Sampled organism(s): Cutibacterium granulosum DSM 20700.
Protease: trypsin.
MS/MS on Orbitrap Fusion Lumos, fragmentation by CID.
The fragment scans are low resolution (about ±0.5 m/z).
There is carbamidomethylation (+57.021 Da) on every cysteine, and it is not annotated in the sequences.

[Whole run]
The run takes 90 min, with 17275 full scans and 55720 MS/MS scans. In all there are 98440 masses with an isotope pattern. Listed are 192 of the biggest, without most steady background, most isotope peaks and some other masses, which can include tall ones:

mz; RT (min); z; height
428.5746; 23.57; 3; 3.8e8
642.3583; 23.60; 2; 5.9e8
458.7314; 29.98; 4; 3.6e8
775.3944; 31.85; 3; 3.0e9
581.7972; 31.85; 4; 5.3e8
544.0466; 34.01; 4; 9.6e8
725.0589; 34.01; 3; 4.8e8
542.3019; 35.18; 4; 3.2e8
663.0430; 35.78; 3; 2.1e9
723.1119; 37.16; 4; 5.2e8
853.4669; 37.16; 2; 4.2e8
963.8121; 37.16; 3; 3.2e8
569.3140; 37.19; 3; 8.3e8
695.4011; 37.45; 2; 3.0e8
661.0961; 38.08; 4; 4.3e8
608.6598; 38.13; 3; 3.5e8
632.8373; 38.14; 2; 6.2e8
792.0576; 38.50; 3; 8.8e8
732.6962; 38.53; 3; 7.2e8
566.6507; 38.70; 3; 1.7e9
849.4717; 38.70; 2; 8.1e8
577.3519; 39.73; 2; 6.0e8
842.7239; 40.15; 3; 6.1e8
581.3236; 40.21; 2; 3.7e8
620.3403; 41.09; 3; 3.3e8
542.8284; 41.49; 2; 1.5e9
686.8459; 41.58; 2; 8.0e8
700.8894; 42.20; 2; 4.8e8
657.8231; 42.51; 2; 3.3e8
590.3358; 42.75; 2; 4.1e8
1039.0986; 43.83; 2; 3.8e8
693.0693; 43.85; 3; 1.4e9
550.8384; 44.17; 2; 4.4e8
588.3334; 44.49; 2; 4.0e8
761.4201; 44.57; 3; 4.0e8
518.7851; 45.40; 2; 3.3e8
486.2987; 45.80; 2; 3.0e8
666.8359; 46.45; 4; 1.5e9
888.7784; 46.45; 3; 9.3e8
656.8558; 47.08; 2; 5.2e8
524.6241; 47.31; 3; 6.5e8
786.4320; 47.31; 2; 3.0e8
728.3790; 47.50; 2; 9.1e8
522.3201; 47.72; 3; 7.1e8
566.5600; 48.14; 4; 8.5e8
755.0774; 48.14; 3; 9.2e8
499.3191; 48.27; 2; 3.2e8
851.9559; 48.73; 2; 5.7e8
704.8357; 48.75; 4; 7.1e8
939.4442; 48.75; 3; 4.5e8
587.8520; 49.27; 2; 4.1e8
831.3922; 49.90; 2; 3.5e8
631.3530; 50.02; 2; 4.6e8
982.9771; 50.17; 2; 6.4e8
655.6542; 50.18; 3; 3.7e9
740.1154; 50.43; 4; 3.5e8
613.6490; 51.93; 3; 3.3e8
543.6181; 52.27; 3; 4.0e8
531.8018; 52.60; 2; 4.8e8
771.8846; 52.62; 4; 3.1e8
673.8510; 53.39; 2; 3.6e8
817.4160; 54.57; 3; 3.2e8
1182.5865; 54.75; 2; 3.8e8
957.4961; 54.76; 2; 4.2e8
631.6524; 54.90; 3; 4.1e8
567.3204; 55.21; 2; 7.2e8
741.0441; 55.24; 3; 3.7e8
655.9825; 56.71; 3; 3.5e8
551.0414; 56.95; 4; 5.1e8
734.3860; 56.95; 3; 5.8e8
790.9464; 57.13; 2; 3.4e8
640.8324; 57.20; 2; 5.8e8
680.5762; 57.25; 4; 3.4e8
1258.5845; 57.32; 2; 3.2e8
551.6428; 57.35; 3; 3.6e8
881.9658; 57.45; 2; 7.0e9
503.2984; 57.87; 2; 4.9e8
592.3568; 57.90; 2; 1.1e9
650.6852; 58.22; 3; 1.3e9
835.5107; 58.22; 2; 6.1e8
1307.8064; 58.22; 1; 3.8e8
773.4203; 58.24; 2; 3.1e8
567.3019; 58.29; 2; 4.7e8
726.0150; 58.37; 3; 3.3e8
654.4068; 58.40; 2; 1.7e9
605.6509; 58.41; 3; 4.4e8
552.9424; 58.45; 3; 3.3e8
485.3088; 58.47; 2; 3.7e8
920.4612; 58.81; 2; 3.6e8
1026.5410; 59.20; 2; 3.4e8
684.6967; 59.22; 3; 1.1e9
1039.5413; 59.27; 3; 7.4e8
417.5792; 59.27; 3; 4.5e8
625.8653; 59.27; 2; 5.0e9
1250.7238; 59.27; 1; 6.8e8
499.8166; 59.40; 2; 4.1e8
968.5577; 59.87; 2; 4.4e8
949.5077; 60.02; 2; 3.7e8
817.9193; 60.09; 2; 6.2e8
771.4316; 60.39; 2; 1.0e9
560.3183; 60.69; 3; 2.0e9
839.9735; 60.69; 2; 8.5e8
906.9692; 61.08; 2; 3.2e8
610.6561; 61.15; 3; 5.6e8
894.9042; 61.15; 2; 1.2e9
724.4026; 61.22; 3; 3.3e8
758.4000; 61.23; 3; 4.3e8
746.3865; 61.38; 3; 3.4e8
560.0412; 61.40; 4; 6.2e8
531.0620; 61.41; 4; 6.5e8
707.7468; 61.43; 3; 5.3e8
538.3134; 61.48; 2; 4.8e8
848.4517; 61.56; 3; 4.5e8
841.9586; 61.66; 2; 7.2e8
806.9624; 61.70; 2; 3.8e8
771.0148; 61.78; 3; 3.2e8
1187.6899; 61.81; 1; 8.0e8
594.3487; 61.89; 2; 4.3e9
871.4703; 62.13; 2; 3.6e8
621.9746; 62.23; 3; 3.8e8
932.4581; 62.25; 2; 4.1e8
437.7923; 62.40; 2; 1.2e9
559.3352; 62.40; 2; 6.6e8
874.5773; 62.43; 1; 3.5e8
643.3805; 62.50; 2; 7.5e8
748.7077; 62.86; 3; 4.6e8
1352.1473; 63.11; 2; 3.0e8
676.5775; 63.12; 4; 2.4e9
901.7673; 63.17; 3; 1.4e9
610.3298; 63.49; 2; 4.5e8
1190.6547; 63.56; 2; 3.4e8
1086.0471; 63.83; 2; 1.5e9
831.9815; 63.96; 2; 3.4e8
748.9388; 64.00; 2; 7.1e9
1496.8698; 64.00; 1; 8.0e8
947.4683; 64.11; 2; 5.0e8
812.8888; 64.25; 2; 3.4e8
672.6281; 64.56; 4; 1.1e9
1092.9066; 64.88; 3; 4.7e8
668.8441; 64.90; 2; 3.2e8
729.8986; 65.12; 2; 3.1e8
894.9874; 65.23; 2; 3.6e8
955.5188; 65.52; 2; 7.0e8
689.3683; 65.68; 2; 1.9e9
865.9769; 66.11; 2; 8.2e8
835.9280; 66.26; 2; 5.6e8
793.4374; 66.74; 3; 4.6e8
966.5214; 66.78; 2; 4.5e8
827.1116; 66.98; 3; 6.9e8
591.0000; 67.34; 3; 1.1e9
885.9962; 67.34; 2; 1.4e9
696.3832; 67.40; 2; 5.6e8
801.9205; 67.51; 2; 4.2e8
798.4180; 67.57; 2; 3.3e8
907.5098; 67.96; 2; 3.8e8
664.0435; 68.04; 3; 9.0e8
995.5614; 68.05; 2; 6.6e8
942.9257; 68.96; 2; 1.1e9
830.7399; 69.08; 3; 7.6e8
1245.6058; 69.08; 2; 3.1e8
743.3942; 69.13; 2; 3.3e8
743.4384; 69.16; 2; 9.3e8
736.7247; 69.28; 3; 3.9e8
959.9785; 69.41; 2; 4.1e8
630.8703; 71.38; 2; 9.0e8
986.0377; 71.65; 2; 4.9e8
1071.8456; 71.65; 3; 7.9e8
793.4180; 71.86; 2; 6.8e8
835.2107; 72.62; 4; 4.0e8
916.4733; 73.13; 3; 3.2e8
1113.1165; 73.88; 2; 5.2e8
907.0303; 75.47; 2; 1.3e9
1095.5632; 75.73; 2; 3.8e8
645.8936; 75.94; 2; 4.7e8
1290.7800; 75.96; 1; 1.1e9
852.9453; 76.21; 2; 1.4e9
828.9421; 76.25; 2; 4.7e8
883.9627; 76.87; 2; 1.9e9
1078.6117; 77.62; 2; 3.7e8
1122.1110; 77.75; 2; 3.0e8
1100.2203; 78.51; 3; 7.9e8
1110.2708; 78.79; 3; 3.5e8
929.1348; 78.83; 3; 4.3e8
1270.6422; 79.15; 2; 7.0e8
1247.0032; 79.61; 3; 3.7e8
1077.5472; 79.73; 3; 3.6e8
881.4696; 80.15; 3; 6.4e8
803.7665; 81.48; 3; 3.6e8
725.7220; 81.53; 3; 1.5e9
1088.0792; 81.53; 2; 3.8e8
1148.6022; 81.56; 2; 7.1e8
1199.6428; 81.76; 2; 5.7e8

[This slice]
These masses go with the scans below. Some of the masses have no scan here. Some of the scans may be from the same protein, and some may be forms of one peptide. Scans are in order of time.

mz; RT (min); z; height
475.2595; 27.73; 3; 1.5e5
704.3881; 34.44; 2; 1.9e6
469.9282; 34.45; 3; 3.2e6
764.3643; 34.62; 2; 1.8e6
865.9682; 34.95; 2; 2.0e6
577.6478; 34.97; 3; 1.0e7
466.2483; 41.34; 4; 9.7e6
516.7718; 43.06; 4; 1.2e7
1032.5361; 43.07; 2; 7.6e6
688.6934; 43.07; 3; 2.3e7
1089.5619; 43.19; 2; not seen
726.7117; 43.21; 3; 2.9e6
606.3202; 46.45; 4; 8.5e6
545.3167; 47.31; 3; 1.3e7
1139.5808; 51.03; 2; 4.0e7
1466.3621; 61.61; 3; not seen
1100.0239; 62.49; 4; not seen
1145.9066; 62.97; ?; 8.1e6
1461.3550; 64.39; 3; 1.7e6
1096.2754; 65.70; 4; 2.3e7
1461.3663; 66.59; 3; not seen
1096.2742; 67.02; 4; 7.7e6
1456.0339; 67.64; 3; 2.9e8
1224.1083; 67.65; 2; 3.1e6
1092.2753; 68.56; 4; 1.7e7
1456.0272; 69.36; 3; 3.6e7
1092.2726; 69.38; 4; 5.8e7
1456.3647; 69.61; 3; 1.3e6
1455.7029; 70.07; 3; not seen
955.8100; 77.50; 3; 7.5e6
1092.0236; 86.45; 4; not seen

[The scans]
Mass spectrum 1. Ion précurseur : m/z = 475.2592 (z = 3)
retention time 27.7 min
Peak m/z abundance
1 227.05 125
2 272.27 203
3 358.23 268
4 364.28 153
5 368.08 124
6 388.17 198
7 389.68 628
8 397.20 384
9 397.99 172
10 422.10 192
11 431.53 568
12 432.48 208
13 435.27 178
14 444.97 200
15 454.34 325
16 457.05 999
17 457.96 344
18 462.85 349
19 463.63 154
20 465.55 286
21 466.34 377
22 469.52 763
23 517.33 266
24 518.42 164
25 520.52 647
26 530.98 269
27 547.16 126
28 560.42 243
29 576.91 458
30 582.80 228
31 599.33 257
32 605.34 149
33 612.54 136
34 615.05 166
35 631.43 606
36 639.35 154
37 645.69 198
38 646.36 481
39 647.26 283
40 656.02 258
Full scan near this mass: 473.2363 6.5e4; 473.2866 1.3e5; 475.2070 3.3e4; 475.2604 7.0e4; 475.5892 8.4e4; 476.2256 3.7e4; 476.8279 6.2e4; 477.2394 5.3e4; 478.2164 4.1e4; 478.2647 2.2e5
Ion assignments: y3 at 388.17; y4 at 517.33; y5 at 646.36; y6^2 at 397.20; y9^2 at 530.98; y10^2 at 599.33; y11^2 at 656.02; b2 at 227.05; b3 at 364.28; b5 at 560.42; b6 at 631.43; b7^2 at 389.68; b8^2 at 454.34; b10^2 at 582.80; b11^2 at 639.35; p-H2O^3 at 469.52
Leading candidate: LIHPVAM(ox)EEQLK 0.99

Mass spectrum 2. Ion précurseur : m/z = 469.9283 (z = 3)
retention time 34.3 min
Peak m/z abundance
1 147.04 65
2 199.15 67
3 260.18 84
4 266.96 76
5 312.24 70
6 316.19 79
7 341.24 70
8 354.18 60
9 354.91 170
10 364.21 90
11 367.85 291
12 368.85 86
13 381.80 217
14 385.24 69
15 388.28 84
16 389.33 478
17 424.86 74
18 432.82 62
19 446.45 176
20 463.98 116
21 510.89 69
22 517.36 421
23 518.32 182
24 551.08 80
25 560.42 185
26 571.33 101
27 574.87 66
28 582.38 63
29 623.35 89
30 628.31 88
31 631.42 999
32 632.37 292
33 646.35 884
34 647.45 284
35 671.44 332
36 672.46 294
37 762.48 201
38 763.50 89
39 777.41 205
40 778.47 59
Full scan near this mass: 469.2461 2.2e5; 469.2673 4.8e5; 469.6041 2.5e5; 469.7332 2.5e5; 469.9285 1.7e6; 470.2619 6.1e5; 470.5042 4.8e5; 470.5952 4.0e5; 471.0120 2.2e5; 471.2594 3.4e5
Compared with scan 1, the neutral mass is about 15.99 Da lighter. Shared peaks include that scan's b3, b5, y3, y4 and y5. Shifted by that mass, divided by the ion's charge: scan 1's b7^2 to 381.80, b8^2 to 446.45, b10^2 to 574.87, y6^2 to 389.33.
Ion assignments: y1 at 147.04; y2 at 260.18; y3 at 388.28; y4 at 517.36; y5 at 646.35; y6 at 777.41; y6^2 at 389.33; y7^2 at 424.86; b3 at 364.21; b5 at 560.42; b6^2 at 316.19; b7 at 762.48; b7^2 at 381.80; b8^2 at 446.45; b9^2 at 510.89; b10^2 at 574.87; y5-H2O at 628.31; y10-H2O^2 at 582.38; a2 at 199.15; b6 or b11^2 at 631.42; p-H2O^3 at 463.98; y4 iso1 at 518.32; y5 iso1 at 647.45; b7 iso1 at 763.50; y6 iso1 at 778.47
Leading candidate: LIHPVAMEEQLK 0.99

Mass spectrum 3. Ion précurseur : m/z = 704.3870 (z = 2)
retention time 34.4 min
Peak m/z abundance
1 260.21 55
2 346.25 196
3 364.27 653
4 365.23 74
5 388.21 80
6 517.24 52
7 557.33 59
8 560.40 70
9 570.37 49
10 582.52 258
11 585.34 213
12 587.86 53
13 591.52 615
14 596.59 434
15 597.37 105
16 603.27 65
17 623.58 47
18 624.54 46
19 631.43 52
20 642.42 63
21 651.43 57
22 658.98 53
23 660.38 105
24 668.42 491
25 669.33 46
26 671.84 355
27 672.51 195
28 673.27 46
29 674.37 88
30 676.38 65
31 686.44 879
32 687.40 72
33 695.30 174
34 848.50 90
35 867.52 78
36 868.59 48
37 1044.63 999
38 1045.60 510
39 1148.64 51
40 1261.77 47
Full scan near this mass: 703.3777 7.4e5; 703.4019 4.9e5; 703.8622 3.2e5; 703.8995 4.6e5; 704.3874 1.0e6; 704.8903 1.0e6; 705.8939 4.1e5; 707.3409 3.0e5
The same neutral mass as scan 2, at another charge and at about the same time. The peaks in common include that scan's b3, b5, y2, y3 and y4.
Ion assignments: y2 at 260.21; y3 at 388.21; y4 at 517.24; y7 at 848.50; y9 at 1044.63; y10^2 at 591.52; b3 at 364.27; b5 at 560.40; b6 at 631.43; b10 at 1148.64; b11 at 1261.77; y10-H2O^2 at 582.52; b3-H2O at 346.25; p-H2O^2 at 695.30; b3 iso1 at 365.23; y9 iso1 at 1045.60
Leading candidate: LIHPVAMEEQLK 0.99

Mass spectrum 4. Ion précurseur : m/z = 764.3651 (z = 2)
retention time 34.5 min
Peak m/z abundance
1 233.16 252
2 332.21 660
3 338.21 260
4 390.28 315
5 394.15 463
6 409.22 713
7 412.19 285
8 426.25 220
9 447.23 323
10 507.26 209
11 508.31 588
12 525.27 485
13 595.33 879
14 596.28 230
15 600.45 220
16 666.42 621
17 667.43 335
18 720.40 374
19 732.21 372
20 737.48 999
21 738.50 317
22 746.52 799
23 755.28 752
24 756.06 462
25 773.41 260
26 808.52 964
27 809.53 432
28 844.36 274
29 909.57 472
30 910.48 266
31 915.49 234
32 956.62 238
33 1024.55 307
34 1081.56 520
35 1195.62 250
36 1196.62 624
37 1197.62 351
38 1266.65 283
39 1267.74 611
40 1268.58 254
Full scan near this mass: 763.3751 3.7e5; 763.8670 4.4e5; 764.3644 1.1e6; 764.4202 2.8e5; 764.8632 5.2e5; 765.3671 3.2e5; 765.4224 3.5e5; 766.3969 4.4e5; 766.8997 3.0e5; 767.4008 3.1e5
Ion assignments: -
Leading candidate: no peptide assigned

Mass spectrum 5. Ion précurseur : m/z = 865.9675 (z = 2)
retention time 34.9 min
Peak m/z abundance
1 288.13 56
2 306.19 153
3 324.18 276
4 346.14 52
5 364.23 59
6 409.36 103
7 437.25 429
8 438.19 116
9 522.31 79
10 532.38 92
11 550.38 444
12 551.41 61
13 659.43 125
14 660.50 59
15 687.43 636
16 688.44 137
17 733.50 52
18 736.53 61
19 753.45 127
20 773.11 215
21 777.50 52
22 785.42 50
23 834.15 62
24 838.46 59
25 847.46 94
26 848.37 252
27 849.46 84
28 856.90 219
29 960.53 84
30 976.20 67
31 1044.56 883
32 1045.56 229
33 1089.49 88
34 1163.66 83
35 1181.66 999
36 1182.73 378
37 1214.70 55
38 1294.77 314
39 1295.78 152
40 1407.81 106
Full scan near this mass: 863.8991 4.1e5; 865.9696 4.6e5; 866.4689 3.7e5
Against scan 2, this peptide measures about 323.16 Da heavier. Shared peaks include scan 2's y6. Moved by the same mass, divided by the ion's charge: that scan's b3 to 687.43 (b6 here), b10^2 to 736.53 (b13^2 here).
Ion assignments: y6 at 777.50; y7 at 848.37; y9 at 1044.56; y10 at 1181.66; y11 at 1294.77; y12 at 1407.81; y13^2 at 773.11; b3 at 324.18; b4 at 437.25; b5 at 550.38; b6 at 687.43; b11 at 1214.70; b13^2 at 736.53; y10-H2O at 1163.66; b3-H2O at 306.19; b5-H2O at 532.38; a4 at 409.36; a5 at 522.31; a6 at 659.43; p-H2O^2 at 856.90; b4 iso1 at 438.19; b5 iso1 at 551.41; b6 iso1 at 688.44; y7 iso1 at 849.46; y9 iso1 at 1045.56; y10 iso1 at 1182.73; y11 iso1 at 1295.78
Leading candidate: SVHLIHPVAMEEQLK 0.99

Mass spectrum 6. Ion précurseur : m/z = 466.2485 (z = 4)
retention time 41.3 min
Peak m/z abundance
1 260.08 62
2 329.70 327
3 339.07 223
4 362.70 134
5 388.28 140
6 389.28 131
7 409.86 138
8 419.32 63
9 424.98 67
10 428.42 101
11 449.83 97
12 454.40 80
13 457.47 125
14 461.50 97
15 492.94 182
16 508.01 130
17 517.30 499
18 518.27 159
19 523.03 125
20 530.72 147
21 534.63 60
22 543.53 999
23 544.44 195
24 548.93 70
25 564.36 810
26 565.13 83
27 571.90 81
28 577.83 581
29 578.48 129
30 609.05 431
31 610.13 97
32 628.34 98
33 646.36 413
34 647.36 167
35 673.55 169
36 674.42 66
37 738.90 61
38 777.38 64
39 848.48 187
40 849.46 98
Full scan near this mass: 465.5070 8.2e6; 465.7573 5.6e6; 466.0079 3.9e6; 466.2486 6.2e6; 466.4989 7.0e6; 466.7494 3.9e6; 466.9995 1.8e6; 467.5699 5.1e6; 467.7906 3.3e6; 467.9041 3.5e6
Relative to scan 2, this peptide measures about 454.20 Da heavier. The peaks in common include that scan's y2, y3, y4, y5, y6 and y7^2. Moved by the same mass, divided by the ion's charge: that scan's b6^2 to 543.53 (b10^2 here), b7^2 to 609.05 (b11^2 here), b8^2 to 673.55 (b12^2 here).
Ion assignments: y2 at 260.08; y3 at 388.28; y4 at 517.30; y5 at 646.36; y6 at 777.38; y7 at 848.48; y7^2 at 424.98; y9^2 at 523.03; y14^3 at 548.93; y15^3 at 577.83; b7^2 at 409.86; b9^2 at 508.01; b9^3 at 339.07; b10^2 at 543.53; b10^3 at 362.70; b11^2 at 609.05; b12^2 at 673.55; y5-H2O at 628.34; y4 iso1 at 518.27; y5 iso1 at 647.36; y7 iso1 at 849.46
Leading candidate: MSVHLIHPVAMEEQLK 0.99

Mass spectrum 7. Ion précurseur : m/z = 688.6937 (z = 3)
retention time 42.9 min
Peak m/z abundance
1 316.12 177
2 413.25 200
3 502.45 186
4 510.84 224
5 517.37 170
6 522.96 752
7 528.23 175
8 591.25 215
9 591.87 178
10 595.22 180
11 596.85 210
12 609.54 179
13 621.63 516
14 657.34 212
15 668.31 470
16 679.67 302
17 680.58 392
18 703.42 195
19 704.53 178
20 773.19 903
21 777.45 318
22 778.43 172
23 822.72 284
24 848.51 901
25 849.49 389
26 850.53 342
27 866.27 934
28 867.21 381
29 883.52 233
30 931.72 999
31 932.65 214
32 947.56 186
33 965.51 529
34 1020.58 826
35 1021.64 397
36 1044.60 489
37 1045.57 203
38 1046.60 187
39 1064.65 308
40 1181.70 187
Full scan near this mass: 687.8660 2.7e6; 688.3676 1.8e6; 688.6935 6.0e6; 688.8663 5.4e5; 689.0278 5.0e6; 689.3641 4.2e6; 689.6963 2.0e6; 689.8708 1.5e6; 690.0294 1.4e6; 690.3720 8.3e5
Compared with scan 6, the neutral mass is about 202.09 Da heavier. Shared peaks include scan 6's y4, y6, y7 and y9^2. Moved by the same mass, divided by the ion's charge: that scan's b7^2 to 510.84 (b9^2 here).
Ion assignments: y4 at 517.37; y6 at 777.45; y7 at 848.51; y8 at 947.56; y9 at 1044.60; y9^2 at 522.96; y10 at 1181.70; y10^2 at 591.25; y13^2 at 773.19; y14^2 at 822.72; y15^2 at 866.27; y16^2 at 931.72; y16^3 at 621.63; b6 at 657.34; b8 at 883.52; b9 at 1020.58; b9^2 at 510.84; b3-H2O at 316.12; y6 iso1 at 778.43; y7 iso1 at 849.49; b9 iso1 at 1021.64; y9 iso1 at 1045.57
Leading candidate: TTMSVHLIHPVAMEEQLK 0.99

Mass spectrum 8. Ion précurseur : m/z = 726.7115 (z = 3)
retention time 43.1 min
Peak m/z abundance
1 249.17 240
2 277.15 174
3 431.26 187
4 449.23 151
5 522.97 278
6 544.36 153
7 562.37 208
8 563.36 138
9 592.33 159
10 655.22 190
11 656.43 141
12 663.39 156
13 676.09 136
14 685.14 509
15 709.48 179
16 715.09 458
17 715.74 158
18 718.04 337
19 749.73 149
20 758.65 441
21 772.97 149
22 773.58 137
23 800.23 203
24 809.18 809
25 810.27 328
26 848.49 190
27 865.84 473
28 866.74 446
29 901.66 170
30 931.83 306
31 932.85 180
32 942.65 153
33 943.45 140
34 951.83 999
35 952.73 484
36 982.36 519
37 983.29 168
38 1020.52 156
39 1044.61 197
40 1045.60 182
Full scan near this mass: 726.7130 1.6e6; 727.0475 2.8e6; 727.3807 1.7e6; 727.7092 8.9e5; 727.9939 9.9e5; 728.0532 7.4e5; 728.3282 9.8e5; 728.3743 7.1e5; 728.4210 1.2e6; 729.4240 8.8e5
Relative to scan 7, the neutral mass is about 114.05 Da heavier. Shared peaks include that scan's y7, y9, y9^2, y13^2, y15^2 and y16^2.
Ion assignments: y7 at 848.49; y9 at 1044.61; y9^2 at 522.97; y13^2 at 772.97; y15^2 at 865.84; y16^2 at 931.83; y17^2 at 982.36; y17^3 at 655.22
Leading candidate: NTTMSVHLIHPVAMEEQLK 0.65

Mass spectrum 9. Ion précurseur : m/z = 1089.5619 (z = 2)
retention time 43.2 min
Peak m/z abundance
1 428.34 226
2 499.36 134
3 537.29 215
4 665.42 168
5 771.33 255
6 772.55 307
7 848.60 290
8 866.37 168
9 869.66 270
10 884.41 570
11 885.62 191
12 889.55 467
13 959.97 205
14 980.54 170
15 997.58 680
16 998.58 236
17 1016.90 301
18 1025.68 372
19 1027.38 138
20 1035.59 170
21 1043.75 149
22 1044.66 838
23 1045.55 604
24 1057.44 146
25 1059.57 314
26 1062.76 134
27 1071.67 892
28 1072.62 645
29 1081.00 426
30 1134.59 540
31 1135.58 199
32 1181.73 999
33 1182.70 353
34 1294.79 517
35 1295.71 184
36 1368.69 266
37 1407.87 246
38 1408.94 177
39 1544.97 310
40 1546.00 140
Against scan 7, this peptide measures about 114.05 Da heavier. The peaks in common include that scan's y7, y9 and y10. Moved by the same mass: scan 7's b6 to 771.33 (b7 here), b8 to 997.58 (b9 here), b9 to 1134.59 (b10 here).
Ion assignments: y7 at 848.60; y9 at 1044.66; y10 at 1181.73; y11 at 1294.79; y12 at 1407.87; y13 at 1544.97; b7 at 771.33; b8 at 884.41; b9 at 997.58; b10 at 1134.59; b17^2 at 959.97; b9-NH3 at 980.54; y4-H2O or b9^2 at 499.36; y15^2 or b8-H2O at 866.37; p-H2O^2 at 1081.00; b9 iso1 at 998.58; y9 iso1 at 1045.55; b10 iso1 at 1135.58; y10 iso1 at 1182.70; y11 iso1 at 1295.71; y12 iso1 at 1408.94; y13 iso1 at 1546.00
Leading candidate: NTTMSVHLIHPVAMEEQLK 0.99

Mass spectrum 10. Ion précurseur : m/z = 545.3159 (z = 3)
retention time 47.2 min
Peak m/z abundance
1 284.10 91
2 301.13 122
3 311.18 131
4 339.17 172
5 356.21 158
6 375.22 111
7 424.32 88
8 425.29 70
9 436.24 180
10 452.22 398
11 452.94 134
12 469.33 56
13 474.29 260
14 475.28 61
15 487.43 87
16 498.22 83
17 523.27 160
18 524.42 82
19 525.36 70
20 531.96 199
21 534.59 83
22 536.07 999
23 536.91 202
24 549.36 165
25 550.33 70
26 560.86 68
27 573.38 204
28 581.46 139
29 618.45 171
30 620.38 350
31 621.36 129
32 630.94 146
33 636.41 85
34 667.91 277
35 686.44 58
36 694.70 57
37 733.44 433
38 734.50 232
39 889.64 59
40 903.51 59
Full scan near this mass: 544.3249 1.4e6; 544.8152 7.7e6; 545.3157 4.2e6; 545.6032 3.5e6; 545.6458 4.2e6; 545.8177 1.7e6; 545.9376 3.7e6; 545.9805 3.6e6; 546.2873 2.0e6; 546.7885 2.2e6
Ion assignments: -
Leading candidate: unknown

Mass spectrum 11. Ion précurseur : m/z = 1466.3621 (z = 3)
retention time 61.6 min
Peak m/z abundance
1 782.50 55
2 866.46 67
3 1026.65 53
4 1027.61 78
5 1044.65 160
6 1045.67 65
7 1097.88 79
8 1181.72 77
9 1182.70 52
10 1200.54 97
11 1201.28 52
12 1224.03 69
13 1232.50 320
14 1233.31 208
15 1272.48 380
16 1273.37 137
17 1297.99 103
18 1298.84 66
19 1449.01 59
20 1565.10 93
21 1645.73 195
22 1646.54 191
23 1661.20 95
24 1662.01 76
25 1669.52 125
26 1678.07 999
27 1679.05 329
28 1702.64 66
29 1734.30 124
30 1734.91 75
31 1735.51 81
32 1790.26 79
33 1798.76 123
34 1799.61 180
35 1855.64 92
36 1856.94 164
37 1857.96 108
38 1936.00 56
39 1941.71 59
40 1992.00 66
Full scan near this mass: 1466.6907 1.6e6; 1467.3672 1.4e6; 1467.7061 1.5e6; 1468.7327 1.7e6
Ion assignments: y19^2 at 1097.88; y22^2 at 1232.50; y23^2 at 1297.99; y31^2 at 1734.30; y32^2 at 1798.76; b10 at 1044.65; b31^2 at 1669.52; b10-H2O at 1026.65; b10-NH3 at 1027.61; b23-H2O^2 at 1201.28; b10 iso1 at 1045.67
Leading candidate: TTDVTGNIELPEGTEM(ox)VMPGDNTTMSVHLIHPVAM(ox)EEQLK 0.15; or TTDVTGNIELPEGTEM(ox)VMPGDNTTM(ox)SVHLIHPVAMEEQLK 0.10; or TTDVTGNIELPEGTEMVM(ox)PGDNTTMSVHLIHPVAM(ox)EEQLK 0.10; or TTDVTGNIELPEGTEM(ox)VM(ox)PGDNTTMSVHLIHPVAMEEQLK 0.10
Positional isomers that this scan does not fully resolve.

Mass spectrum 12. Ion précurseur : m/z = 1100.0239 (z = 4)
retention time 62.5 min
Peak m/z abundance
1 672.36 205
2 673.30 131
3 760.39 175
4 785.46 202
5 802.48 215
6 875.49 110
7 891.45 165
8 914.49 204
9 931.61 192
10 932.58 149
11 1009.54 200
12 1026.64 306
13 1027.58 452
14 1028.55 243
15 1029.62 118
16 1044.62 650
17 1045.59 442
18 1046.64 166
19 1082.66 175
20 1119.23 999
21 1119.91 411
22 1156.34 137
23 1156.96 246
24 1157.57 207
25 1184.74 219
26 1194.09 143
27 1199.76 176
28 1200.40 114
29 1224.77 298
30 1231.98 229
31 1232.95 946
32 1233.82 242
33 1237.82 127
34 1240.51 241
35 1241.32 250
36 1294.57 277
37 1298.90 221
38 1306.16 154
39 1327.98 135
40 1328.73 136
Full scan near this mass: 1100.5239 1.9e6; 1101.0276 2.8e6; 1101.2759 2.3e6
Ion assignments: b8 at 802.48; b9 at 931.61; b10 at 1044.62; b7-NH3 at 672.36; b8-NH3 at 785.46; b9-NH3 at 914.49; b10-H2O at 1026.64; b10-NH3 at 1027.58; y36^3 or b13 at 1327.98; b10-NH3 iso1 at 1028.55; b10 iso1 at 1045.59
Leading candidate: TTDVTGNIELPEGTEMVM(ox)PGDNTTMSVHLIHPVAM(ox)EEQLK 0.15; or TTDVTGNIELPEGTEM(ox)VMPGDNTTMSVHLIHPVAM(ox)EEQLK 0.15; or TTDVTGNIELPEGTEMVM(ox)PGDNTTM(ox)SVHLIHPVAMEEQLK 0.10; or TTDVTGNIELPEGTEM(ox)VMPGDNTTM(ox)SVHLIHPVAMEEQLK 0.10
Positional isomers that this scan does not fully resolve.

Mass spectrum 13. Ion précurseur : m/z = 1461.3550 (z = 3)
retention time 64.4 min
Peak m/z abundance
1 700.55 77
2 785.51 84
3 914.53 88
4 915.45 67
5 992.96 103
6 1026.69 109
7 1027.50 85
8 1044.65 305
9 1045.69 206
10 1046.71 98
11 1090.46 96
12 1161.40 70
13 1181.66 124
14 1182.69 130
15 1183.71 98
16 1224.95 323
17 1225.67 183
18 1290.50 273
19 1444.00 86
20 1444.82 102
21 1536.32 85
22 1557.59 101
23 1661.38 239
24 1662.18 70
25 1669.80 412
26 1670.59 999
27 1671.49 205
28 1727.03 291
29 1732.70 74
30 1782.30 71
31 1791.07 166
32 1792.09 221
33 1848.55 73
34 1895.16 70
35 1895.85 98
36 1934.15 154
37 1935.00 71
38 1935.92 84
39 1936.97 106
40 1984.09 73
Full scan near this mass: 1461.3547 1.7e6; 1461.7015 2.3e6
Ion assignments: y10 at 1182.69; y19^2 at 1090.46; y22^2 at 1224.95; y23^2 at 1290.50; y32^2 at 1791.07; b10 at 1044.65; b8-NH3 at 785.51; b9-NH3 at 914.53; b10-H2O at 1026.69; b10-H2O iso1 at 1027.50; y10 iso1 at 1183.71
Leading candidate: TTDVTGNIELPEGTEM(ox)VMPGDNTTMSVHLIHPVAMEEQ(deam)LK 0.35; or TTDVTGNIELPEGTEM(ox)VMPGDN(deam)TTMSVHLIHPVAMEEQLK 0.05
Positional isomers that this scan does not fully resolve.

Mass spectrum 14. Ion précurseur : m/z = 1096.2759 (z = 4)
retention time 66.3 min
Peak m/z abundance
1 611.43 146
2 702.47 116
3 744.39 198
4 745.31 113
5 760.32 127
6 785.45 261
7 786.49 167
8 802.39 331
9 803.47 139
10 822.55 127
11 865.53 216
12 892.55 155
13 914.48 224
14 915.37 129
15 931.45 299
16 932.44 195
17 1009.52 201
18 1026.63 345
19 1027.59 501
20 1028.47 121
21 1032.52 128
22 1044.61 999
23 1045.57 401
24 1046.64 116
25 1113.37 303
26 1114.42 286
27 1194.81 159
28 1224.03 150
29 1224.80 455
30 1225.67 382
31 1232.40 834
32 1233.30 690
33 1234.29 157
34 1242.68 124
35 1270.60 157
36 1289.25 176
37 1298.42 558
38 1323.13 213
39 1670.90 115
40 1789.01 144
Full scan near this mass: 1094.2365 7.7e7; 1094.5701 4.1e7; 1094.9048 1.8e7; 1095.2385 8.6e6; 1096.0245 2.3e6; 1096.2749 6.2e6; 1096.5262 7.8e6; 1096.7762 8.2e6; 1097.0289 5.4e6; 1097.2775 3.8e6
Against scan 7, the neutral mass is about 2318.02 Da heavier. Shared peaks include that scan's y9, y14^2 and y16^2.
Ion assignments: y9 at 1044.61; y14^2 at 822.55; y16^2 at 931.45; y22^2 at 1224.03; y23^3 at 865.53; y30^3 at 1113.37; b17 at 1789.01; y6-NH3 at 760.32; b8-H2O at 785.45; b9-H2O at 914.48; b10-H2O or y9-NH3 at 1027.59; b8-H2O iso1 at 786.49; b9-H2O iso1 at 915.37
Leading candidate: TTDVTGN(deam)IELPEGTEMVM(ox)PGDNTTMSVHLIHPVAMEEQLK 0.70

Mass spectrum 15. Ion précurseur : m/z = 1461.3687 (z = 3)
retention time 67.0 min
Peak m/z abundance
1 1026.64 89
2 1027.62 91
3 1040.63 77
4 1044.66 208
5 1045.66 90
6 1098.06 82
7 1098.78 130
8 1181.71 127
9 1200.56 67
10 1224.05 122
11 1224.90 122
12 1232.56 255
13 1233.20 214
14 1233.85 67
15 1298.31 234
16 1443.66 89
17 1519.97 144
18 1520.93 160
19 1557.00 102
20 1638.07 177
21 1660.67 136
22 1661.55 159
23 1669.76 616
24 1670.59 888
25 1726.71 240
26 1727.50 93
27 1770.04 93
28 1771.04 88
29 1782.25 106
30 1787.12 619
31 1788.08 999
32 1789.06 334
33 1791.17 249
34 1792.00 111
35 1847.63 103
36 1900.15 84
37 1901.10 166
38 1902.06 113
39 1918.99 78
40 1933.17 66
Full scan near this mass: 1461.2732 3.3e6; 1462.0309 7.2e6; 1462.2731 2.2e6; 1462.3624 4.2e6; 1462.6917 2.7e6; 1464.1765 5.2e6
Ion assignments: y10 at 1181.71; y18^2 at 1040.63; y19^2 at 1098.06; y23^2 at 1298.31; y28^2 at 1557.00; y31^2 at 1726.71; y32^2 at 1791.17; y33^2 at 1847.63; y35^2 at 1933.17; b17 at 1788.08; b18 at 1918.99; b17-H2O at 1770.04; b18-H2O at 1901.10; b10-H2O or y9-H2O at 1026.64; b10-NH3 or y9-NH3 at 1027.62; y9 or b10 at 1044.66; y30^2 or b31^2 at 1669.76; b17-H2O iso1 at 1771.04; b17 iso1 at 1789.06; b18-H2O iso1 at 1902.06
Leading candidate: TTDVTGNIELPEGTEMVMPGDN(deam)TTM(ox)SVHLIHPVAMEEQLK 0.45; or TTDVTGNIELPEGTEMVMPGDN(deam)TTMSVHLIHPVAM(ox)EEQLK 0.30; or TTDVTGNIELPEGTEMVMPGDNTTM(ox)SVHLIHPVAMEEQ(deam)LK 0.10
Positional isomers that this scan does not fully resolve.

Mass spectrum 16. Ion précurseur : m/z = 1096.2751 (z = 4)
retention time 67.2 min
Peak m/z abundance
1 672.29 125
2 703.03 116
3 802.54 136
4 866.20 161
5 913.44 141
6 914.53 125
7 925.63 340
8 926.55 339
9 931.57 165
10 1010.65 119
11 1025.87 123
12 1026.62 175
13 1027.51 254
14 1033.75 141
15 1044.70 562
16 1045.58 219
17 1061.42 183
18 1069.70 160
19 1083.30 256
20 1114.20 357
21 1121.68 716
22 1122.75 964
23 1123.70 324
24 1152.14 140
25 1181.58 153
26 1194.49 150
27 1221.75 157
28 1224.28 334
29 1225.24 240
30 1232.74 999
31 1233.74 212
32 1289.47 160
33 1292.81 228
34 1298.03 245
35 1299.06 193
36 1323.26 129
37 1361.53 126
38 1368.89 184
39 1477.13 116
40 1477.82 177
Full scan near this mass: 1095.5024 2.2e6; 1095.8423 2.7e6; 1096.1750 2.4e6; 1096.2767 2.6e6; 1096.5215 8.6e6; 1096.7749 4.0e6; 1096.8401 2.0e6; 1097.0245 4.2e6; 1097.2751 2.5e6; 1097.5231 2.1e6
Ion assignments: y10 at 1181.58; y15^2 at 866.20; y22^2 at 1224.28; y23^2 at 1298.03; y26^2 at 1477.13; b8 at 802.54; b9 at 931.57; b10-H2O or y9-H2O at 1026.62; b10-NH3 or y9-NH3 at 1027.51; y9 or b10 at 1044.70
Leading candidate: TTDVTGNIELPEGTEMVM(ox)PGDNTTMSVHLIHPVAMEEQLK as its M+1 isotope 0.30; or TTDVTGNIELPEGTEMVMPGDNTTMSVHLIHPVAM(ox)EEQ(deam)LK 0.15; or TTDVTGNIELPEGTEMVMPGDNTTM(ox)SVHLIHPVAMEEQ(deam)LK 0.05

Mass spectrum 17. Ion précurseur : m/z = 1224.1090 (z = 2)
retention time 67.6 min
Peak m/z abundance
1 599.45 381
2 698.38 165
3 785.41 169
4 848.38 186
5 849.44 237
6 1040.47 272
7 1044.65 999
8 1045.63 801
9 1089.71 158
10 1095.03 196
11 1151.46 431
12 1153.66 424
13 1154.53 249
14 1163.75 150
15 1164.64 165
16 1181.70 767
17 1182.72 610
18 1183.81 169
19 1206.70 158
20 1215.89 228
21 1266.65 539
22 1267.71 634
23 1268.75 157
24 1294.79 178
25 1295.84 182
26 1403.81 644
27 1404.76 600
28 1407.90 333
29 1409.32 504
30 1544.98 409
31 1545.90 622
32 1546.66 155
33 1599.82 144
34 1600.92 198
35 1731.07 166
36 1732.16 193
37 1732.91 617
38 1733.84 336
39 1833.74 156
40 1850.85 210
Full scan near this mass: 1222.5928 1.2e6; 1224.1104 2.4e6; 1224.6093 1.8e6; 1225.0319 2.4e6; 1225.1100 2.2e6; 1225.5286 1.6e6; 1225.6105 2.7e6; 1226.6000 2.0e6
Compared with scan 9, the neutral mass is about 269.09 Da heavier. The peaks in common include that scan's y7, y9, y10, y11, y12 and y13. Shifted by that mass: scan 9's b7 to 1040.47 (b10 here), b8 to 1153.66 (b11 here), b9 to 1266.65 (b12 here), b10 to 1403.81 (b13 here).
Ion assignments: y7 at 848.38; y9 at 1044.65; y10 at 1181.70; y11 at 1294.79; y12 at 1407.90; y13 at 1544.98; y15 at 1731.07; y19^2 at 1089.71; b10 at 1040.47; b11 at 1153.66; b12 at 1266.65; b13 at 1403.81; b15 at 1599.82; b21^2 at 1151.46; y10-H2O at 1163.75; y10-NH3 at 1164.64; y9 iso1 at 1045.63; b11 iso1 at 1154.53; y10 iso1 at 1182.72; y11 iso1 at 1295.84; b13 iso1 at 1404.76; y15 iso1 at 1732.16
Leading candidate: PGDNTTMSVHLIHPVAMEEQLK 0.90

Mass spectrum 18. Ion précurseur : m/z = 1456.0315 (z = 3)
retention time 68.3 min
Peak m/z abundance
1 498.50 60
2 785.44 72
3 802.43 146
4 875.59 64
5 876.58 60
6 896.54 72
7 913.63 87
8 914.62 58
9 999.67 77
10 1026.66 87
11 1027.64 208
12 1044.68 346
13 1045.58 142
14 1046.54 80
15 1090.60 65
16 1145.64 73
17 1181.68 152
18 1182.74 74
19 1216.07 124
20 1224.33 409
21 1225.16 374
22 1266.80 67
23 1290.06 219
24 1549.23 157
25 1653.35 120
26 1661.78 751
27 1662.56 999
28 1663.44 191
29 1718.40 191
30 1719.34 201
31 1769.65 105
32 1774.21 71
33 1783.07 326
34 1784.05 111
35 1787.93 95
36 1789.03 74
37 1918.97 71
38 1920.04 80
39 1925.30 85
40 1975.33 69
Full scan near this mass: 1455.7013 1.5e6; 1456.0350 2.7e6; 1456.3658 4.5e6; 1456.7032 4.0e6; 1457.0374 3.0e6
Ion assignments: y22^2 at 1224.33; y23^2 at 1290.06; y28^2 at 1549.23; y31^2 at 1718.40; y32^2 at 1783.07; y36^2 at 1975.33; b8 at 802.43; b10 at 1044.68; b17 at 1787.93; b18 at 1918.97; b8-NH3 at 785.44; b9-H2O at 913.63; b10-H2O at 1026.66; b10-NH3 or y9-H2O at 1027.64; y22-H2O^2 or y22-NH3^2 at 1216.07; y35^2 or b36^2 at 1925.30; b9-H2O iso1 at 914.62; b17 iso1 at 1789.03; b18 iso1 at 1920.04
Leading candidate: TTDVTGNIELPEGTEMVMPGDNTTMSVHLIHPVAMEEQ(deam)LK 0.50; or TTDVTGNIELPEGTEMVMPGDN(deam)TTMSVHLIHPVAMEEQLK 0.20
Positional isomers that this scan does not fully resolve.

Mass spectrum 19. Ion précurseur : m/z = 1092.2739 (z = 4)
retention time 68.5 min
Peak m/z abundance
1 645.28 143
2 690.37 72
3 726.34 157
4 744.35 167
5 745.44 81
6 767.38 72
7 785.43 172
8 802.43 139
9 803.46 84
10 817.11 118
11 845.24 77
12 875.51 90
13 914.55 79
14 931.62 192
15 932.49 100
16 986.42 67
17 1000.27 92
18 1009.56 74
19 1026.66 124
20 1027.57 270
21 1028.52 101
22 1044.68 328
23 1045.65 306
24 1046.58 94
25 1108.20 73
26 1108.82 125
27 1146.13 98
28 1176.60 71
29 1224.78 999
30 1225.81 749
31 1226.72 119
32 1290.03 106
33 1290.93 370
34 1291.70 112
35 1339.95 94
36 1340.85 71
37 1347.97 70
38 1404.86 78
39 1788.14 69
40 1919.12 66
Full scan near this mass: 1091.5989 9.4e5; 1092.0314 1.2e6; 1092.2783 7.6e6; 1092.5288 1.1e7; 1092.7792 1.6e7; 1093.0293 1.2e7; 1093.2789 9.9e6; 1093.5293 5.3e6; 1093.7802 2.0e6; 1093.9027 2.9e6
Ion assignments: y22^2 at 1224.78; y22^3 at 817.11; y23^2 at 1290.03; y24^2 at 1339.95; y31^3 at 1146.13; b8 at 802.43; b10 at 1044.68; b16^2 at 845.24; b17 at 1788.14; b18 at 1919.12; b8-NH3 at 785.43; b9-NH3 at 914.55; b10-H2O at 1026.66; b10-NH3 or y9-H2O at 1027.57; b8 iso1 at 803.46
Leading candidate: TTDVTGNIELPEGTEMVMPGDNTTMSVHLIHPVAMEEQ(deam)LK 0.40; or TTDVTGN(deam)IELPEGTEMVMPGDNTTMSVHLIHPVAMEEQLK 0.05
Positional isomers that this scan does not fully resolve.

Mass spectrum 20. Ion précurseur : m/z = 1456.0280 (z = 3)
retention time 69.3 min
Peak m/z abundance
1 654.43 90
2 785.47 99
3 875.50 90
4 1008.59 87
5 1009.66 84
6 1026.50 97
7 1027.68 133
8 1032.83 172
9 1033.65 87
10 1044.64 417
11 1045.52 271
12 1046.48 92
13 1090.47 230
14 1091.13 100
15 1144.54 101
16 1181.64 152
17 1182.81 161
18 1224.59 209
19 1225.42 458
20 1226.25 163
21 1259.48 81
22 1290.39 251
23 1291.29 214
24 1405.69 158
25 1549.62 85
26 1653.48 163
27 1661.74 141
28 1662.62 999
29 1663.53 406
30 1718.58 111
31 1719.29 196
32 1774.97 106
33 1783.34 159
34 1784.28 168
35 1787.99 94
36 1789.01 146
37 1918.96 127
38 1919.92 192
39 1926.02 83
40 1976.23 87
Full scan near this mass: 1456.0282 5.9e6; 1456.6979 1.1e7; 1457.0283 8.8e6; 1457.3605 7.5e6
Ion assignments: y10 at 1182.81; y19^2 at 1090.47; y22^2 at 1224.59; y23^2 at 1290.39; y31^2 at 1718.58; y32^2 at 1783.34; b10 at 1044.64; b17 at 1787.99; b18 at 1918.96; b8-NH3 at 785.47; b10-H2O at 1026.50; y9-H2O or b10-NH3 at 1027.68; b31^2 or y30^2 at 1661.74
Leading candidate: TTDVTGNIELPEGTEMVMPGDNTTMSVHLIHPVAMEEQ(deam)LK 0.25; or TTDVTGNIELPEGTEMVMPGDN(deam)TTMSVHLIHPVAMEEQLK 0.25
Positional isomers that this scan does not fully resolve.

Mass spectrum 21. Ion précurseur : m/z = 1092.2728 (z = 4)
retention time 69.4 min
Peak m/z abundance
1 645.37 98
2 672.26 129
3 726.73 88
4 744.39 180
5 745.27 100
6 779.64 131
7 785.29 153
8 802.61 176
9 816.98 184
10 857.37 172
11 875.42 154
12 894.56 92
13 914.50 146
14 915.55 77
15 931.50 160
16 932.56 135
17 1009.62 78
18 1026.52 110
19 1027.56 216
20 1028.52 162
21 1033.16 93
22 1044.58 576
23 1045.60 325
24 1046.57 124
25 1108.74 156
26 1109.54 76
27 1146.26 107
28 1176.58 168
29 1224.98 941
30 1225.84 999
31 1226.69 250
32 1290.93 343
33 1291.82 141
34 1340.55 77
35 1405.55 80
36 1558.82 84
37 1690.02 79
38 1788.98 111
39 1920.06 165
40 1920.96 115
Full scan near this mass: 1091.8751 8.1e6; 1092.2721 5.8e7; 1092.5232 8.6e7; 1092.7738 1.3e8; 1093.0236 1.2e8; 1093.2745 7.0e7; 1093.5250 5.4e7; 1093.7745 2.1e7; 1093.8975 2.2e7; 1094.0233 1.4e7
Ion assignments: y9 at 1044.58; b15 at 1558.82; b16 at 1690.02; b17 at 1788.98; b18 at 1920.06; b7-H2O at 672.26; b9-H2O at 914.50; y16^2 or y25-NH3^3 at 931.50; b10-H2O or y9-NH3 at 1027.56; b18 iso1 at 1920.96
Leading candidate: TTDVTGN(deam)IELPEGTEMVMPGDNTTMSVHLIHPVAMEEQLK 0.70; or TTDVTGNIELPEGTEMVMPGDNTTMSVHLIHPVAMEEQ(deam)LK 0.10
Positional isomers that this scan does not fully resolve.

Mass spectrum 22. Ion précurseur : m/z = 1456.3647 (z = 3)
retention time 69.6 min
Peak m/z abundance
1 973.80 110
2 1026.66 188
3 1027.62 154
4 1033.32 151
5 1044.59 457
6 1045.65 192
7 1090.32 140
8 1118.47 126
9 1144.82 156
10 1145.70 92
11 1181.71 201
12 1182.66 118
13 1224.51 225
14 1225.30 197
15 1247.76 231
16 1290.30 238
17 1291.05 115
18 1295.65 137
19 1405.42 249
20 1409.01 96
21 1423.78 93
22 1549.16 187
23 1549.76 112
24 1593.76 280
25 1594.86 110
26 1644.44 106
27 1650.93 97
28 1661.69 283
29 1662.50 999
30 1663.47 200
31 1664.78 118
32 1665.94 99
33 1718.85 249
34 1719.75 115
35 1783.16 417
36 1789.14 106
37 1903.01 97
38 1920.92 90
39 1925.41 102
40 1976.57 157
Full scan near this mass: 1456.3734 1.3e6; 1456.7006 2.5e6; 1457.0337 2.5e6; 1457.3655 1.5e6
Ion assignments: y11 at 1295.65; y12 at 1409.01; y28^2 at 1549.16; y30^2 at 1662.50; y31^2 at 1718.85; y32^2 at 1783.16; b10 at 1044.59; b31^2 at 1661.69; b10-H2O at 1026.66; y18^2 or y28^3 at 1033.32; y35^2 or b36^2 at 1925.41; b10-H2O iso1 at 1027.62
Leading candidate: TTDVTGNIELPEGTEMVMPGDN(deam)TTMSVHLIHPVAMEEQ(deam)LK 0.55

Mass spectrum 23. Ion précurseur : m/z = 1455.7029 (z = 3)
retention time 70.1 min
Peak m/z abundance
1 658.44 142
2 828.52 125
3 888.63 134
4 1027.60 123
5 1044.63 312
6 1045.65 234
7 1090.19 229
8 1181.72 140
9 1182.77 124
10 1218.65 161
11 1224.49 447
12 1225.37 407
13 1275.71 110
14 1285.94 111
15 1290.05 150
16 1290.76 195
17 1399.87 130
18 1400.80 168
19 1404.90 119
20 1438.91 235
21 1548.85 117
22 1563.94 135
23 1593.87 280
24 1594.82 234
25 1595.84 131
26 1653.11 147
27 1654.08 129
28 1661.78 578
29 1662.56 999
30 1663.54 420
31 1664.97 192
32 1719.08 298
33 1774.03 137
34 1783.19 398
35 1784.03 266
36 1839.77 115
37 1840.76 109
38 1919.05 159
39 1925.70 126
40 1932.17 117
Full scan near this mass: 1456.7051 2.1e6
Ion assignments: y10 at 1181.72; y22^2 at 1224.49; y23^2 at 1290.05; y25^2 at 1404.90; b18 at 1919.05; a14 at 1400.80; b10-NH3 or y9-NH3 at 1027.60; y9 or b10 at 1044.63; y10 iso1 at 1182.77
Leading candidate: TTDVTGNIELPEGTEMVMPGDNTTMSVHLIHPVAMEEQLK 0.60

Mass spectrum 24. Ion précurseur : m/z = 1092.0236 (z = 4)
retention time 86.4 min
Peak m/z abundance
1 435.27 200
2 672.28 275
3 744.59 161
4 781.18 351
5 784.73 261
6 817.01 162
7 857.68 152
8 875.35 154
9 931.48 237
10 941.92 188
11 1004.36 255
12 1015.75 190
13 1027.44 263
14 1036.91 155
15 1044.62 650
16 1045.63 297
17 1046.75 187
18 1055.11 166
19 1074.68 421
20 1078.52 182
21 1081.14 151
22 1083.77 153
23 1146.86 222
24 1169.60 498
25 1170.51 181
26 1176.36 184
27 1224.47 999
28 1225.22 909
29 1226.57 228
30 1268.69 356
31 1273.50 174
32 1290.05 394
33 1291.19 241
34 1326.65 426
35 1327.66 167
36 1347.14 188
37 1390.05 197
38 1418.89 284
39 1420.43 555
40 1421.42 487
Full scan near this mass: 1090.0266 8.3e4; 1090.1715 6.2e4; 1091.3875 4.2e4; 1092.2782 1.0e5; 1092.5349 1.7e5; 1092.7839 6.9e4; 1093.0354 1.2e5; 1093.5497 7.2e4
Ion assignments: y22^2 at 1224.47; y23^2 at 1290.05; y33^3 at 1226.57; b9 at 931.48; b20^2 at 1036.91; b37^3 at 1326.65; b7-NH3 at 672.28; y9 or b10 at 1044.62
Leading candidate: TTDVTGNIELPEGTEMVMPGDNTTMSVHLIHPVAMEEQLK 0.60

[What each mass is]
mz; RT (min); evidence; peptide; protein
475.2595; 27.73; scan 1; LIHPVAM(ox)EEQLK; tuf
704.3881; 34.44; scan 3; LIHPVAMEEQLK; tuf
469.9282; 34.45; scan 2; LIHPVAMEEQLK; tuf
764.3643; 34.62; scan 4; unlabelled; -
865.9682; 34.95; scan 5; SVHLIHPVAMEEQLK; tuf
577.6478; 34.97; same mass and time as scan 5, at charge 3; SVHLIHPVAMEEQLK; tuf
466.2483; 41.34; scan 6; MSVHLIHPVAMEEQLK; tuf
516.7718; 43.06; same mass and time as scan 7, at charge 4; TTMSVHLIHPVAMEEQLK; tuf
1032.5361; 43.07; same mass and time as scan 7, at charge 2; TTMSVHLIHPVAMEEQLK; tuf
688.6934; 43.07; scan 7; TTMSVHLIHPVAMEEQLK; tuf
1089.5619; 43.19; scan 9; NTTMSVHLIHPVAMEEQLK; tuf
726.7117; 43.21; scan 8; NTTMSVHLIHPVAMEEQLK (uncertain); tuf, if the peptide is right
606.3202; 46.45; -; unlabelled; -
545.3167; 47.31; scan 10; unlabelled; -
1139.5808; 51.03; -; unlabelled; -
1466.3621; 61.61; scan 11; TTDVTGNIELPEGTEM(ox)VMPGDNTTMSVHLIHPVAM(ox)EEQLK (only a guess); tuf, if the peptide is right
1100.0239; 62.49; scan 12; TTDVTGNIELPEGTEMVM(ox)PGDNTTMSVHLIHPVAM(ox)EEQLK (only a guess); tuf, if the peptide is right
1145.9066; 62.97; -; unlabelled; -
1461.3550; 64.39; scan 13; TTDVTGNIELPEGTEM(ox)VMPGDNTTMSVHLIHPVAMEEQ(deam)LK (only a guess); tuf, if the peptide is right
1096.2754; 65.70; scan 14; TTDVTGN(deam)IELPEGTEMVM(ox)PGDNTTMSVHLIHPVAMEEQLK (uncertain); tuf, if the peptide is right
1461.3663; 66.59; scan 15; TTDVTGNIELPEGTEMVMPGDN(deam)TTM(ox)SVHLIHPVAMEEQLK (site uncertain); tuf
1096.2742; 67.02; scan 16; TTDVTGNIELPEGTEMVM(ox)PGDNTTMSVHLIHPVAMEEQLK as its M+1 isotope (only a guess); tuf, if the peptide is right
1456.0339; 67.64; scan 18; TTDVTGNIELPEGTEMVMPGDNTTMSVHLIHPVAMEEQ(deam)LK (uncertain); tuf, if the peptide is right
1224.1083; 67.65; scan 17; PGDNTTMSVHLIHPVAMEEQLK; tuf
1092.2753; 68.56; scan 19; TTDVTGNIELPEGTEMVMPGDNTTMSVHLIHPVAMEEQ(deam)LK (only a guess); tuf, if the peptide is right
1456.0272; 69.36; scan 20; TTDVTGNIELPEGTEMVMPGDNTTMSVHLIHPVAMEEQ(deam)LK (only a guess); tuf, if the peptide is right
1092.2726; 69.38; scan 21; TTDVTGN(deam)IELPEGTEMVMPGDNTTMSVHLIHPVAMEEQLK (uncertain); tuf, if the peptide is right
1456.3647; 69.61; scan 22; TTDVTGNIELPEGTEMVMPGDN(deam)TTMSVHLIHPVAMEEQ(deam)LK (uncertain); tuf, if the peptide is right
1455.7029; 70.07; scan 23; TTDVTGNIELPEGTEMVMPGDNTTMSVHLIHPVAMEEQLK (uncertain); tuf, if the peptide is right
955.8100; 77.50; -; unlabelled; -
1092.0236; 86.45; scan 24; TTDVTGNIELPEGTEMVMPGDNTTMSVHLIHPVAMEEQLK (uncertain); tuf, if the peptide is right

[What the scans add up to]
- Scans 1, 2, 3, 5, 6, 7, 9, 15 and 17: 7 peptides of Elongation factor Tu (tuf, A0A9X5LVN5). These scans cover residues 338-377 of its 397 residues. Scans 8, 11, 12, 13, 14, 16, 18, 19, 20, 21, 22, 23 and 24 may belong here too.